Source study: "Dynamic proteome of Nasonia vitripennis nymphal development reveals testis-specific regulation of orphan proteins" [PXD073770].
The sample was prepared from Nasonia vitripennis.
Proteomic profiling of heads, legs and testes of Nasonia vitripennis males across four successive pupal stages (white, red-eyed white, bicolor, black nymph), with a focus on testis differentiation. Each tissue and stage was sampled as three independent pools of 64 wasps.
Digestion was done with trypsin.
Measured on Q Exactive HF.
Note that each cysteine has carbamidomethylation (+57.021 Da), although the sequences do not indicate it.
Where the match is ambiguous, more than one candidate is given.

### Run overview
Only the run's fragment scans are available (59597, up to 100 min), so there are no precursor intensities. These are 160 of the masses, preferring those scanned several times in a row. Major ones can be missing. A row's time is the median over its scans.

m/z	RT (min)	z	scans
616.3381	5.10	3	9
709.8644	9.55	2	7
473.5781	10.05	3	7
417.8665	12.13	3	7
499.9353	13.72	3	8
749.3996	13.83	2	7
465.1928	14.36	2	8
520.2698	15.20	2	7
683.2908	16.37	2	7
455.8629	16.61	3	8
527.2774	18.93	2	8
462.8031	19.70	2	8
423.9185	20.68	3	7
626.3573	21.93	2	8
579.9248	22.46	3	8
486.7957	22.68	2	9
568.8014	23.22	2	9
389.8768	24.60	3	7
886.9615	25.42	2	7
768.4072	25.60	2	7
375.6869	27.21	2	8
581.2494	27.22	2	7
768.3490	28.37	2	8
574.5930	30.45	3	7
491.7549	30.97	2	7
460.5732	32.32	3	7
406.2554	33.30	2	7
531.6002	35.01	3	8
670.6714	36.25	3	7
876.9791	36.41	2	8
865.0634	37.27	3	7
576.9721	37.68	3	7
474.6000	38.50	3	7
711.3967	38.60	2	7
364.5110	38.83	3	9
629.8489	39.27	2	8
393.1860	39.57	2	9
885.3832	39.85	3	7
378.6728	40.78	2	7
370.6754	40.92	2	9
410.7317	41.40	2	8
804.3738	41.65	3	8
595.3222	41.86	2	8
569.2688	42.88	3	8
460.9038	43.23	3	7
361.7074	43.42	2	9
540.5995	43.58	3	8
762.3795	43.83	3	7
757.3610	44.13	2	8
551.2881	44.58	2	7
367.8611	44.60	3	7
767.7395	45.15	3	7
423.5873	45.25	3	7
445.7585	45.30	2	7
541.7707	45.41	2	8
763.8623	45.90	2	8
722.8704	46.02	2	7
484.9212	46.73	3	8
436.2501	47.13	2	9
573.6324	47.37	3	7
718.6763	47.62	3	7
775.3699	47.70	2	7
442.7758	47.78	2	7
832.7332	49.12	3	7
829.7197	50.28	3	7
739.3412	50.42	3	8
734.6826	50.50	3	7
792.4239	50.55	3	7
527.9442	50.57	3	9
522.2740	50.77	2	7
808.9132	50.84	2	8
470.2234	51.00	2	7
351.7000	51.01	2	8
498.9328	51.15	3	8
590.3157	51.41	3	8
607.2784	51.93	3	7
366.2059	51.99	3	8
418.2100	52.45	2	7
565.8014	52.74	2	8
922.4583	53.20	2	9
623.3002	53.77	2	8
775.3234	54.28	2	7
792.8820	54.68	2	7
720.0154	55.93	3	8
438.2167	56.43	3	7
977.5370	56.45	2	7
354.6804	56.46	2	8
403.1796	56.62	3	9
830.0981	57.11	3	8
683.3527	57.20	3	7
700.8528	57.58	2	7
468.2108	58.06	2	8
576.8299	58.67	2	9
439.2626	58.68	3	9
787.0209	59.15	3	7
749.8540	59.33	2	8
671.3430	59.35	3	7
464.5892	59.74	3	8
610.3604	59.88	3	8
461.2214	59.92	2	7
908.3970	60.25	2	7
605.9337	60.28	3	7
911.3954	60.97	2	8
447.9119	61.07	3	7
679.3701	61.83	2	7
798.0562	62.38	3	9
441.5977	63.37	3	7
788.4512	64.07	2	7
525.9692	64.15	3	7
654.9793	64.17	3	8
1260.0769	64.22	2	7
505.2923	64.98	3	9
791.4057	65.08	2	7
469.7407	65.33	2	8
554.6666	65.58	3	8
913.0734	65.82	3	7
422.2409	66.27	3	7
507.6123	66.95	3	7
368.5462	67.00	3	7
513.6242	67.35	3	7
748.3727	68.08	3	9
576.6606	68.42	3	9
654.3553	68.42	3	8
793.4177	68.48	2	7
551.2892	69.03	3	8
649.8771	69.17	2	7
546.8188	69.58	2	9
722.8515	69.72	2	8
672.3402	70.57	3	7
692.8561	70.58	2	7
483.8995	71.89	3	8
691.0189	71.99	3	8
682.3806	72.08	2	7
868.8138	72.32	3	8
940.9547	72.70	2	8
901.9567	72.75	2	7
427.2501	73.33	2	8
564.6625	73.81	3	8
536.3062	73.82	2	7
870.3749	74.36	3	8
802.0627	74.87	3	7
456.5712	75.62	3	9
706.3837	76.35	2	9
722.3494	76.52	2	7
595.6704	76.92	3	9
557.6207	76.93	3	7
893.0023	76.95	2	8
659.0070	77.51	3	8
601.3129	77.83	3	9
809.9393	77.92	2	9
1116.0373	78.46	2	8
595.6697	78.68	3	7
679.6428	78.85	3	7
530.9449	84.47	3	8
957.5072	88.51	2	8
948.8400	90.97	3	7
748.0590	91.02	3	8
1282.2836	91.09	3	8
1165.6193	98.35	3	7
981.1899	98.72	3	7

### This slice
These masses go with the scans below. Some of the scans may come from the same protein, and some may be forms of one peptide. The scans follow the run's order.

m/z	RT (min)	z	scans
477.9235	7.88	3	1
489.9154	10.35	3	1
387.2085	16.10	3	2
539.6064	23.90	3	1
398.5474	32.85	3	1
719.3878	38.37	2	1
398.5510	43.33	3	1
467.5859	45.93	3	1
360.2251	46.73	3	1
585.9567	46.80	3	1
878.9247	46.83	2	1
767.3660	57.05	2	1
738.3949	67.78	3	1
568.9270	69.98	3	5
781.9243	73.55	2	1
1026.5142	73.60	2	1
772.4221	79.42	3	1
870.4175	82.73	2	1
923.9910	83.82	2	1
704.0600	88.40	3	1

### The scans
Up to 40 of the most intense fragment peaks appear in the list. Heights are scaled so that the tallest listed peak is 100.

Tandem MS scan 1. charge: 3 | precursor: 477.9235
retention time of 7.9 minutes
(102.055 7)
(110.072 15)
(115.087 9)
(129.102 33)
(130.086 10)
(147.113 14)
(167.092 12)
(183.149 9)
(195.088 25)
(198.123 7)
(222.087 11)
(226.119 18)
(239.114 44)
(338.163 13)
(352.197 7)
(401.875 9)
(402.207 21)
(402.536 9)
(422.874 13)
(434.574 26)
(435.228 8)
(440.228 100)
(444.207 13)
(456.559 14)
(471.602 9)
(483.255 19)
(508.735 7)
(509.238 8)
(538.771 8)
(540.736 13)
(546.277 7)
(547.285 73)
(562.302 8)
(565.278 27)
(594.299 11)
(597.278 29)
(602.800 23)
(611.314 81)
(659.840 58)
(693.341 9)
Peak annotations:
483.255 y8^2
547.285 y9^2 +Q
611.314 y10^2 +Q
659.840 y11^2 +P
440.228 y11^3
538.771 y9-NH3^2
602.800 y10-NH3^2
183.149 a2
110.072 imm. H
Likeliest peptide: LPQQTNRPHQGR - 90%
From: Protein bicaudal D (A0A7M7TA75)

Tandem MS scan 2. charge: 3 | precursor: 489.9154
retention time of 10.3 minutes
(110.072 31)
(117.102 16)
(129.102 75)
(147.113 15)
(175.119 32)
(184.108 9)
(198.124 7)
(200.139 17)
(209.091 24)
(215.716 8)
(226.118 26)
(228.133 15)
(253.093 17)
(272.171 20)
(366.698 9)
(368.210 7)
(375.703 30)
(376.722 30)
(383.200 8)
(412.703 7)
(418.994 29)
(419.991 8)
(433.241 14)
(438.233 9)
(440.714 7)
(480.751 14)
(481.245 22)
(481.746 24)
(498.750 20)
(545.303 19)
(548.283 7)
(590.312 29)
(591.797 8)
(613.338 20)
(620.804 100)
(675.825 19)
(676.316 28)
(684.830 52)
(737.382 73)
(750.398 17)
Peak annotations:
175.119 y1 +R
545.303 y4 +LQE
620.804 y10^2
684.830 y11^2 +Q
228.133 b2 +VQ
675.825 y11-H2O^2
676.316 y11-NH3^2
200.139 a2
110.072 imm. H
Likeliest peptide: VQSERDHALQER - 90%
From: Protein bicaudal D (A0A7M7TA75)

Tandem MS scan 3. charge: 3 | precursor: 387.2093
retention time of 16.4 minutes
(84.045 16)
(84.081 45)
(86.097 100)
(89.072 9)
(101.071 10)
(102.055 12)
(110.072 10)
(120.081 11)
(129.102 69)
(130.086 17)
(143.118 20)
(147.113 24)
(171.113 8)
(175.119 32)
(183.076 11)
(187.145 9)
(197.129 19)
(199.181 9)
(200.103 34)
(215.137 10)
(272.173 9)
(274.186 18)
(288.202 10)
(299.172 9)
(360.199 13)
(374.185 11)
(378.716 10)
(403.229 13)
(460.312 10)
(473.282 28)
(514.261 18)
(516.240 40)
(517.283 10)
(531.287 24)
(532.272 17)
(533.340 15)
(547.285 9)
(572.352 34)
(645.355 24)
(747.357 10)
Peak annotations:
147.113 y1 +K
547.285 y4 +EDR
747.357 y6 +AE
374.185 y6^2
129.102 y1-H2O
130.086 y1-NH3
101.071 a1
84.045 imm. E-H2O
84.081 imm. K-NH3
86.097 imm. L/I
102.055 imm. E
Likeliest peptide: QLAVAEEDRK with an M+1 precursor - 40%
From: Protein bicaudal D (A0A7M7TA75), if the peptide is right

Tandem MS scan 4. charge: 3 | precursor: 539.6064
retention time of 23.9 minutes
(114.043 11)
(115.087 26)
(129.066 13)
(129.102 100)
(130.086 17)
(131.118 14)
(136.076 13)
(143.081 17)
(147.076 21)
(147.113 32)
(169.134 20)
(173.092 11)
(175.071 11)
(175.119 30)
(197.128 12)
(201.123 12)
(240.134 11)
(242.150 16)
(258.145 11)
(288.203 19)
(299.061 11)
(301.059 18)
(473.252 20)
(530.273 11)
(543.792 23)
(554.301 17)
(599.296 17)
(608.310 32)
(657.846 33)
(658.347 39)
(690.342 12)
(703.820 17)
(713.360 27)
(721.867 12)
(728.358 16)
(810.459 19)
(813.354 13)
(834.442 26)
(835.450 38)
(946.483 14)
Peak annotations:
175.119 y1 +R
288.203 y2 +I
554.301 y4 +HE
810.459 y7 +GAK
543.792 y9^2 +FE
608.310 y10^2 +E
657.846 y11^2 +V
721.867 y12^2 +Q
175.071 b2 +SS
599.296 y10-H2O^2
713.360 y12-NH3^2
147.076 a2
658.347 y11^2 iso1
Likeliest peptide: SSQVEFEGAKHEIR - 99%
From: Protein bicaudal D (A0A7M7TA75)

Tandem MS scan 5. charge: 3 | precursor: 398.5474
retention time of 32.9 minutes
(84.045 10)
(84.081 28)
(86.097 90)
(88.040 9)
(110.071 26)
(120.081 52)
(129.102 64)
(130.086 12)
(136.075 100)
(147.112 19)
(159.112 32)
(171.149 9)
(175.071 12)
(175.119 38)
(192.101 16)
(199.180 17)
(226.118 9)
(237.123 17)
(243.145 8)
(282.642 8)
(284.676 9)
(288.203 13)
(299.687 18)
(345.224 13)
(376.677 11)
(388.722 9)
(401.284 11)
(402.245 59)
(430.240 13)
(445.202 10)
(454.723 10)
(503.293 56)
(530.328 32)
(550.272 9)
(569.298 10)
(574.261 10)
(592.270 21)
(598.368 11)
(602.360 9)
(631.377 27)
Peak annotations:
175.119 y1 +R
288.203 y2 +L
345.224 y3 +G
402.245 y4 +G
503.293 y5 +T
602.360 y6 +V
445.202 b4
592.270 b5 +F
243.145 y5-H2O^2
574.261 b5-H2O
88.040 a1
175.071 a2
84.081 imm. K-NH3
86.097 imm. L/I
120.081 imm. F
Likeliest peptide: DSNKFVTGGLR - 99%
From: CTLH domain-containing protein (A0A7M7Q1A2)

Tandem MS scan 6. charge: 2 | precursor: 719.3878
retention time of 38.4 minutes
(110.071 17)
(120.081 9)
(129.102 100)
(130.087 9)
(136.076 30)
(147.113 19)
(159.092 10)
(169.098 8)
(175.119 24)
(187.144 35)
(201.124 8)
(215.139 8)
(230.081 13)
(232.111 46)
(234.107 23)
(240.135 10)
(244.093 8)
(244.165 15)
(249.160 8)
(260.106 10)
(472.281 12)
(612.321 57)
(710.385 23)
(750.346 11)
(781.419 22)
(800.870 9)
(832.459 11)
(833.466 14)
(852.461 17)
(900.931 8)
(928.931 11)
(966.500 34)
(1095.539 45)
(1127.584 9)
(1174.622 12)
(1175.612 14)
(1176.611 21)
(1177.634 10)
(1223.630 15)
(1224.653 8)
Peak annotations:
175.119 y1 +R
710.385 y6
781.419 y7 +A
852.461 y8 +A
966.500 y9 +N
1095.539 y10 +E
1223.630 y11 +K
612.321 y11^2
215.139 b2 +TL
472.281 b4 +KE
187.144 a2
120.081 imm. F
Likeliest peptide: TLKENAATFSSLR - 99%
From: Protein bicaudal D (A0A7M7TA75)

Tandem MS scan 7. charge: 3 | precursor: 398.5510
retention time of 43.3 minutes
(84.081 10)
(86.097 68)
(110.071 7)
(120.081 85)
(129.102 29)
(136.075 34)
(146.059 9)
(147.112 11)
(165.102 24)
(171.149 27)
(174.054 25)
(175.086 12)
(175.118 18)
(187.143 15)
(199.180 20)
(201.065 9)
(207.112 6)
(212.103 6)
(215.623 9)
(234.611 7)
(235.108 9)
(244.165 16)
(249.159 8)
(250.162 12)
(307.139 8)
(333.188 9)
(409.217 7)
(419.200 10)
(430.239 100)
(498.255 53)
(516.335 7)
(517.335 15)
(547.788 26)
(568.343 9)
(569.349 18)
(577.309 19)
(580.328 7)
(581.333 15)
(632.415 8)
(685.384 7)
Peak annotations:
175.118 y1 +R
409.217 y3 +SF
577.309 y5 +PA
498.255 y8^2 +FRD
547.788 y9^2 +V
171.149 a2
419.200 int(FRD)
120.081 imm. F
Likeliest peptide: VVFRDPASFR - 99%
From: PSP proline-rich domain-containing protein (100122728, A0A7M7GBA1)

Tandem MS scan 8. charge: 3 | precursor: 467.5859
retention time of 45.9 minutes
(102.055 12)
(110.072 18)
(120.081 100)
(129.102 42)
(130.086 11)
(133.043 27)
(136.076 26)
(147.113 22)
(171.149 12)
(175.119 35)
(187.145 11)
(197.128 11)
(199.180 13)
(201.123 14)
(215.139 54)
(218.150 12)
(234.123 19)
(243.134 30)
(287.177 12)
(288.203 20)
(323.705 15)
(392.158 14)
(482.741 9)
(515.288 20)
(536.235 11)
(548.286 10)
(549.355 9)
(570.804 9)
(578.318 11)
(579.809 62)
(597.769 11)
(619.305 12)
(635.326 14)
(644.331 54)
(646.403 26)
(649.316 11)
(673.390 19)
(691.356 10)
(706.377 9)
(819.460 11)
Peak annotations:
175.119 y1 +R
288.203 y2 +L
287.177 y4^2 +RE
515.288 y8^2
579.809 y9^2 +E
644.331 y10^2 +E
243.134 b2 +LE
570.804 y9-H2O^2
635.326 y10-H2O^2
215.139 a2
102.055 imm. E
Likeliest peptide: LEELEVDRELR - 99%
From: Protein bicaudal D (A0A7M7TA75)

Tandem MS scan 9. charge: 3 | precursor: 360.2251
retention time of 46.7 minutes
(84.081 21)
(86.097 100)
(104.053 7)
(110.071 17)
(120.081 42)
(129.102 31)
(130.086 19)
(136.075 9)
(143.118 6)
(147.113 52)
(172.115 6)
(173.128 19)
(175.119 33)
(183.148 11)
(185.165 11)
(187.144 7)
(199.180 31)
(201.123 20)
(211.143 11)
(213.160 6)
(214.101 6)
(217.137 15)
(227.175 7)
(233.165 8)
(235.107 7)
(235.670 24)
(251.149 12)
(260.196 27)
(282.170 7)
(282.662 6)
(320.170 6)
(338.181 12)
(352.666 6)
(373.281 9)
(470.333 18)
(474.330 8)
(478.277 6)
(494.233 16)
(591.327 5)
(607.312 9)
Peak annotations:
147.113 y1 +K
260.196 y2 +L
373.281 y3 +I
187.144 y3^2
470.333 y4 +P
235.670 y4^2
201.123 b2 +SI
338.181 b3 +H
129.102 y1-H2O
130.086 y1-NH3
320.170 b3-H2O
591.327 b6-H2O
173.128 a2
183.148 int(PI-CO)
199.180 int(IL-CO)
211.143 int(PI)
227.175 int(IL)
251.149 int(IH)
84.081 imm. K-NH3
86.097 imm. L/I
110.071 imm. H
Likeliest peptide: SIHLGTPILK - 99%
From: PSP proline-rich domain-containing protein (100122728, A0A7M7GBA1)

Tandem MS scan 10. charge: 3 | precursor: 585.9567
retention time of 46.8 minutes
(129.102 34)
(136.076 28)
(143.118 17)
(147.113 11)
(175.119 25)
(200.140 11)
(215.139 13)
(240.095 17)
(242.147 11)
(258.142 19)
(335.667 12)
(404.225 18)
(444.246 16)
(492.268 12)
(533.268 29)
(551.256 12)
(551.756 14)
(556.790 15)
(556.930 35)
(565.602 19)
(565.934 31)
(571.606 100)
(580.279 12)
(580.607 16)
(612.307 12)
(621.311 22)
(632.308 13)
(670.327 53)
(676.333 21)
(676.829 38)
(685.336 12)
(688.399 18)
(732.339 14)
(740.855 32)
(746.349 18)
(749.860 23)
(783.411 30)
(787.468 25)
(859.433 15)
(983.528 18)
Peak annotations:
175.119 y1 +R
404.225 y4 +SAA
533.268 y5 +E
670.327 y6 +H
335.667 y6^2
783.411 y7 +L
983.528 y9 +SL
492.268 y9^2
556.790 y10^2 +E
621.311 y11^2 +E
685.336 y12^2 +Q
749.860 y13^2 +E
258.142 b3 +SGI
676.333 y12-H2O^2
740.855 y13-H2O^2
580.279 p-NH3^3
Likeliest peptide: SGIEQEESLLHESAAR - 99%
From: Protein bicaudal D (A0A7M7TA75)

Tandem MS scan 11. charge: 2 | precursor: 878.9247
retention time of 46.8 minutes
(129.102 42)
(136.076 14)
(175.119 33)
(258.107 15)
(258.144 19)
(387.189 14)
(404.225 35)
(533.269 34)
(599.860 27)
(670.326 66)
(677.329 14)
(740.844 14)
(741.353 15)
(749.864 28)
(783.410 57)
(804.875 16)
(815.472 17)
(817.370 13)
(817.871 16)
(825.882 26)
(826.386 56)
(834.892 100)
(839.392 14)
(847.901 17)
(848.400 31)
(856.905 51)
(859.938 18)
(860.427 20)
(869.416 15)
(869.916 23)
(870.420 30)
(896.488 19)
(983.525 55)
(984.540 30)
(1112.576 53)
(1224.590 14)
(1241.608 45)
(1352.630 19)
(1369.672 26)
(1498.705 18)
Peak annotations:
175.119 y1 +R
404.225 y4 +SAA
533.269 y5 +E
670.326 y6 +H
783.410 y7 +L
896.488 y8 +L
983.525 y9 +S
1112.576 y10 +E
1241.608 y11 +E
1369.672 y12 +Q
1498.705 y13 +E
749.864 y13^2
258.144 b3 +SGI
387.189 b4 +E
1352.630 b12
1224.590 y11-NH3
740.844 y13-H2O^2
741.353 y13-NH3^2
826.386 y15-NH3^2
869.416 p-H2O^2
869.916 p-NH3^2
258.107 int(EQ)
870.420 p-NH3^2 iso1
Likeliest peptide: SGIEQEESLLHESAAR with an M+1 precursor - 99%
From: Protein bicaudal D (A0A7M7TA75)

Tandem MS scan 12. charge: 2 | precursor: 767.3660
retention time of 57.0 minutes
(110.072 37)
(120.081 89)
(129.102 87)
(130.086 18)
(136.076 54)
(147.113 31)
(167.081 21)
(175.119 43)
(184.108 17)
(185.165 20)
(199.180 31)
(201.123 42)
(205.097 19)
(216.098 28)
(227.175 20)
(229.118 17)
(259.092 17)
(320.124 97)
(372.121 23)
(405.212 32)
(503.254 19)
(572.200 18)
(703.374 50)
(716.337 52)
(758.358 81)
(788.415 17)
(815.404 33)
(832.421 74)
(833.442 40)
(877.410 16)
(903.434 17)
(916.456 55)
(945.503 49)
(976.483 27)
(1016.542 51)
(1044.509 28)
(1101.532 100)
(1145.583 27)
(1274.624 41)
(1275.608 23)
Peak annotations:
175.119 y1 +R
503.254 y4 +QAE
703.374 y6 +SL
832.421 y7 +E
945.503 y8 +L
1016.542 y9 +A
1145.583 y10 +E
1274.624 y11 +E
372.121 b3-NH3
572.200 b5-NH3
758.358 p-H2O^2
Likeliest peptide: QMEEALESLQAER - 99%
From: Protein bicaudal D (A0A7M7TA75)

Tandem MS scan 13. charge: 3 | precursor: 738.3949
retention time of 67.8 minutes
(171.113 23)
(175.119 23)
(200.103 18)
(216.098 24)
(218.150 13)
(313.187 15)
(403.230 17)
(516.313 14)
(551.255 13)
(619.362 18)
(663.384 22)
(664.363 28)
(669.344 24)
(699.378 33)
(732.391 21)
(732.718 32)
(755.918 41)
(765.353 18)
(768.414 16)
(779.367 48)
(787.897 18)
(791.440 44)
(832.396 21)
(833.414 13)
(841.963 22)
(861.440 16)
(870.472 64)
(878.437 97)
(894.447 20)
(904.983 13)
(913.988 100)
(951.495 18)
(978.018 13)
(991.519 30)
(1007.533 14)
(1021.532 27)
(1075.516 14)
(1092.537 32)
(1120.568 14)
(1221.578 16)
Peak annotations:
175.119 y1 +R
619.362 y11^2
699.378 y12^2 +C
755.918 y13^2 +L
791.440 y14^2 +A
841.963 y15^2 +T
870.472 y16^2 +G
913.988 y17^2 +S
978.018 y18^2 +Q
1021.532 y19^2 +S
171.113 b2 +GI
904.983 y17-H2O^2
732.391 p-NH3^3
216.098 int(SQ)
Likeliest peptide: GISQSGTALCPWALTRPGLAR with an M+1 precursor - 90%
From: Carboxylic ester hydrolase (A0A7M7G1V6)
Likely interfering peptide: LGEHNIDVLEGNEQFINAAK (3+), giving y2 218.150, y4 403.230, y5 516.313, b5 551.255, y6 663.384, b7 779.367, b8 878.437, b9 991.519, b10 1120.568

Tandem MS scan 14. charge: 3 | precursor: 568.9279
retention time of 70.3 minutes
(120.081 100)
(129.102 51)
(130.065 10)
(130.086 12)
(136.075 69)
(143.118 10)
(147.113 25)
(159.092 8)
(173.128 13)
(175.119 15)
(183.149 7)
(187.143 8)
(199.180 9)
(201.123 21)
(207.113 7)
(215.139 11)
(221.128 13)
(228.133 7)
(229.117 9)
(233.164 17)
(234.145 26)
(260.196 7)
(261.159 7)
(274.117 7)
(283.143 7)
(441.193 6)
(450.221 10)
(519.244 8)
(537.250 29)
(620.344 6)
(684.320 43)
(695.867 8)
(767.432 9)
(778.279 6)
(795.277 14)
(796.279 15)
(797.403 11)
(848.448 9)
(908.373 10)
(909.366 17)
Peak annotations: none made
Likeliest peptide: no reliable match

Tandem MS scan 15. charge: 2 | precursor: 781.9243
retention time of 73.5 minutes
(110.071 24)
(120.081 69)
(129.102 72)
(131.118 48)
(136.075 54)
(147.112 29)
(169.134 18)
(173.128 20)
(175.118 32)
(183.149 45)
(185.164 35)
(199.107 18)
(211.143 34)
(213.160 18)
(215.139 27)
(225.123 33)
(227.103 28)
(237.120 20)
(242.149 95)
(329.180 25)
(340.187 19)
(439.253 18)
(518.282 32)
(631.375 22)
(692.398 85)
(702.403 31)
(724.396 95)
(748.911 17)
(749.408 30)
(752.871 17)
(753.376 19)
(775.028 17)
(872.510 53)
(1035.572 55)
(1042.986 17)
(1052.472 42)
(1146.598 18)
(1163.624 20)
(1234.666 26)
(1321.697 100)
Peak annotations:
147.112 y1 +K
518.282 y4 +LEE
702.403 y6 +AL
872.510 y8 +GL
1035.572 y9 +Y
1163.624 y10 +Q
1234.666 y11 +A
1321.697 y12 +S
242.149 b2 +IQ
329.180 b3 +S
129.102 y1-H2O
1146.598 y10-NH3
225.123 b2-NH3
136.075 imm. Y
Likeliest peptide: IQSAQYGLALLEEK - 99%
From: Protein bicaudal D (A0A7M7TA75)

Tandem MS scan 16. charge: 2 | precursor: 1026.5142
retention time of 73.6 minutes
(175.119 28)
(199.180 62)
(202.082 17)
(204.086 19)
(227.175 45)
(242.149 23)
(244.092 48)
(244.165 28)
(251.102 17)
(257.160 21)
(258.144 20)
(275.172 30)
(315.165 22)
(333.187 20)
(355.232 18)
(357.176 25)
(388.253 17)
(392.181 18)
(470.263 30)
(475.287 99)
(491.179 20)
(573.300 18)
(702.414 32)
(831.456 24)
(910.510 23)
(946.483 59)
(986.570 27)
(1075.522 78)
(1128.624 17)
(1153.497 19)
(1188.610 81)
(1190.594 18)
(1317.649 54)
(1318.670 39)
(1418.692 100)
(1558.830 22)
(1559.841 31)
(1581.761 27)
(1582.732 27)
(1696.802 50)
Peak annotations:
275.172 y2 +QK
388.253 y3 +L
475.287 y4 +S
702.414 y6 +NI
831.456 y7 +E
946.483 y8 +D
1075.522 y9 +E
1188.610 y10 +L
1317.649 y11 +E
1418.692 y12 +T
1581.761 y13 +Y
1696.802 y14 +D
227.175 b2 +LL
355.232 b3 +Q
470.263 b4 +D
257.160 y2-H2O
258.144 y2-NH3
199.180 a2
242.149 int(LQ)
244.092 int(QD)
315.165 int(NIS)
357.176 int(LQD)
Likeliest peptide: LLQDYTELEDENISLQK with an M+1 precursor - 99%
From: Protein bicaudal D (A0A7M7TA75)

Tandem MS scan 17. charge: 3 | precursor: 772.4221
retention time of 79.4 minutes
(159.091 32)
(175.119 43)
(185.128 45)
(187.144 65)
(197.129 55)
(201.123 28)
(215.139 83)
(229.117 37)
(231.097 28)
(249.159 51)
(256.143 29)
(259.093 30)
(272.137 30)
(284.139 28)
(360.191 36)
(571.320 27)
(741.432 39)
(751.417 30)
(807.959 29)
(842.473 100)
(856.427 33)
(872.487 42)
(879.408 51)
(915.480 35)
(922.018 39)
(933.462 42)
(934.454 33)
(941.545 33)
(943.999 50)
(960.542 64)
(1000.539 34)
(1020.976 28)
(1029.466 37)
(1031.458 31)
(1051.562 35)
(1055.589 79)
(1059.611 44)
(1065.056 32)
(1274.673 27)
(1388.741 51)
Peak annotations:
960.542 y8
1059.611 y9 +V
1274.673 y11 +SQ
1388.741 y12 +N
751.417 y13^2 +L
807.959 y14^2 +L
872.487 y15^2 +E
922.018 y16^2 +V
215.139 b2 +LT
197.129 b2-H2O
187.144 a2
Likeliest peptide: LTEEVELLNSQVEELSNLKK - 90%
From: Protein bicaudal D (A0A7M7TA75)

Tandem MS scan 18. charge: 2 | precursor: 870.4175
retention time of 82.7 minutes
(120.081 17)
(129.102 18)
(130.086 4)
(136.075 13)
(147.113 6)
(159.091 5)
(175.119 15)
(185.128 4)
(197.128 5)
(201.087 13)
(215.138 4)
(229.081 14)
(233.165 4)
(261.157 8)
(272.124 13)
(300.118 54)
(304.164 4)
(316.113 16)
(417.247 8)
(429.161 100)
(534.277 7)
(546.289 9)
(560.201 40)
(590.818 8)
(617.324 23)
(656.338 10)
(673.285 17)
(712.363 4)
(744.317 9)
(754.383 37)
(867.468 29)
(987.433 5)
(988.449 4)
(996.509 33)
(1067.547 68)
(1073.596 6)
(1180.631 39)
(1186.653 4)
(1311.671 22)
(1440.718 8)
Peak annotations:
175.119 y1 +R
304.164 y2 +E
417.247 y3 +I
546.289 y4 +E
617.324 y5 +A
754.383 y6 +H
867.468 y7 +L
996.509 y8 +E
1067.547 y9 +A
534.277 y9^2
1180.631 y10 +L
590.818 y10^2
1311.671 y11 +M
656.338 y11^2
1440.718 y12 +E
229.081 b2 +(+42.01)-AD
300.118 b3 +A
429.161 b4 +E
560.201 b5 +M
673.285 b6 +L
744.317 b7 +A
201.087 a2
272.124 a3
185.128 int(LA)
316.113 int(DAE)
Likeliest peptide: (+42.01)-ADAEMLAELHAEIER - 99%
From: Protein bicaudal D (A0A7M7TA75)

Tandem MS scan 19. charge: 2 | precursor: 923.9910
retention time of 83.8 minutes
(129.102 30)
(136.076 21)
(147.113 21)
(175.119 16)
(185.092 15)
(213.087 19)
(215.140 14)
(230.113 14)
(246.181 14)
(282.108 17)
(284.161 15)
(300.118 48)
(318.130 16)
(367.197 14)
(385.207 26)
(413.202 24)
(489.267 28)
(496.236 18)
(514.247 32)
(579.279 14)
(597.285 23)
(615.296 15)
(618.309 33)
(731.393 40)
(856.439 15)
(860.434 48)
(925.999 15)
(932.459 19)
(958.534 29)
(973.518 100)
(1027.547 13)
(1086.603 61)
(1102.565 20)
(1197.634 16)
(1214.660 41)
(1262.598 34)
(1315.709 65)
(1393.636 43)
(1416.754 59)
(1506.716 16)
Peak annotations:
147.113 y1 +K
246.181 y2 +V
489.267 y4 +NE
618.309 y5 +E
731.393 y6 +L
860.434 y7 +E
973.518 y8 +L
1086.603 y9 +I
1214.660 y10 +Q
1315.709 y11 +T
1416.754 y12 +T
318.130 b3 +ETS
129.102 y1-H2O
1197.634 y10-NH3
213.087 b2-H2O
300.118 b3-H2O
413.202 b4-H2O
514.247 b5-H2O
615.296 b6-H2O
856.439 b8-H2O
215.140 int(LT)
Likeliest peptide: ETSLTTQILELENEVK - 90%
From: Protein bicaudal D (A0A7M7TA75)
Likely interfering peptide: AGTLLMCGLTNWDIAGR (2+), giving y1 175.119, b3 230.113, y8 932.459, y10 1102.565, y11 1262.598, y12 1393.636, y13 1506.716

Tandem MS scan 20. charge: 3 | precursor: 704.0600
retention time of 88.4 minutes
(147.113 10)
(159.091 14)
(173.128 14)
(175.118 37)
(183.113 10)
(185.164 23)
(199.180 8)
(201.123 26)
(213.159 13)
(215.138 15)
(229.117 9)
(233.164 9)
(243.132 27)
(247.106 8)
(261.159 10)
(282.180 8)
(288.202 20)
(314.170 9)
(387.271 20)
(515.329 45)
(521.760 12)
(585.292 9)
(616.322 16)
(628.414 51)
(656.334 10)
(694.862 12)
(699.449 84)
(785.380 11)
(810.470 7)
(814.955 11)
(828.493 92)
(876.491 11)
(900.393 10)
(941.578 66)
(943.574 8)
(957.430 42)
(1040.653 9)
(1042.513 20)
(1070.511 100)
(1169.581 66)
Peak annotations:
175.118 y1 +R
288.202 y2 +L
387.271 y3 +V
515.329 y4 +Q
628.414 y5 +L
699.449 y6 +A
828.493 y7 +E
941.578 y8 +L
1040.653 y9 +V
656.334 b5
785.380 b6 +E
957.430 b8 +DG
1070.511 b9 +L
1169.581 b10 +V
585.292 b10^2
1042.513 a9
185.164 int(LV-CO)
213.159 int(LV)
215.138 int(LE-CO)
243.132 int(LE)
314.170 int(LEA)
Likeliest peptide: YLEHLEDGLVLEALQVLR - 99%
From: CTLH domain-containing protein (A0A7M7Q1A2)

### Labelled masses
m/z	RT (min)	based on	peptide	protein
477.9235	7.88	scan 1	LPQQTNRPHQGR	Protein bicaudal D (A0A7M7TA75)
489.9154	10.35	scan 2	VQSERDHALQER	Protein bicaudal D (A0A7M7TA75)
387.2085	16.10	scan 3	QLAVAEEDRK with an M+1 precursor (only a guess)	Protein bicaudal D (A0A7M7TA75), if the peptide is right
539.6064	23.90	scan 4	SSQVEFEGAKHEIR	Protein bicaudal D (A0A7M7TA75)
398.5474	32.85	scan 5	DSNKFVTGGLR	CTLH domain-containing protein (A0A7M7Q1A2)
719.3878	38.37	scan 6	TLKENAATFSSLR	Protein bicaudal D (A0A7M7TA75)
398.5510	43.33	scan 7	VVFRDPASFR	PSP proline-rich domain-containing protein (A0A7M7GBA1)
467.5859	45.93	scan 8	LEELEVDRELR	Protein bicaudal D (A0A7M7TA75)
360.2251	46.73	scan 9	SIHLGTPILK	PSP proline-rich domain-containing protein (A0A7M7GBA1)
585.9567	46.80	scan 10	SGIEQEESLLHESAAR	Protein bicaudal D (A0A7M7TA75)
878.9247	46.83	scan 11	SGIEQEESLLHESAAR with an M+1 precursor	Protein bicaudal D (A0A7M7TA75)
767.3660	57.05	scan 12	QMEEALESLQAER	Protein bicaudal D (A0A7M7TA75)
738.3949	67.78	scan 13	GISQSGTALCPWALTRPGLAR with an M+1 precursor	Carboxylic ester hydrolase (A0A7M7G1V6)
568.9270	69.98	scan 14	unknown	-
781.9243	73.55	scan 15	IQSAQYGLALLEEK	Protein bicaudal D (A0A7M7TA75)
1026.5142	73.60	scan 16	LLQDYTELEDENISLQK with an M+1 precursor	Protein bicaudal D (A0A7M7TA75)
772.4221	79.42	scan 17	LTEEVELLNSQVEELSNLKK	Protein bicaudal D (A0A7M7TA75)
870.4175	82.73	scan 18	(+42.01)-ADAEMLAELHAEIER	Protein bicaudal D (A0A7M7TA75)
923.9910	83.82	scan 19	ETSLTTQILELENEVK	Protein bicaudal D (A0A7M7TA75)
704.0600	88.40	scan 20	YLEHLEDGLVLEALQVLR	CTLH domain-containing protein (A0A7M7Q1A2)

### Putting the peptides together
- Scans 1, 2, 4, 6, 8, 10, 11, 12, 15, 16, 17, 18 and 19: 12 peptides of Protein bicaudal D (A0A7M7TA75). These scans cover residues 2-16, 29-42, 83-114, 123-134, 165-181, 188-201, 203-222, 227-239, 674-686, 735-745 and 770-781 of its 784 residues. Scan 3 may belong here too.
- Scans 5 and 20: 2 peptides of CTLH domain-containing protein (A0A7M7Q1A2). These scans cover residues 151-168 and 390-400 of its 599 residues.
- Scans 7 and 9: 2 peptides of PSP proline-rich domain-containing protein (100122728, A0A7M7GBA1). These scans cover residues 87-96 and 549-558 of its 612 residues.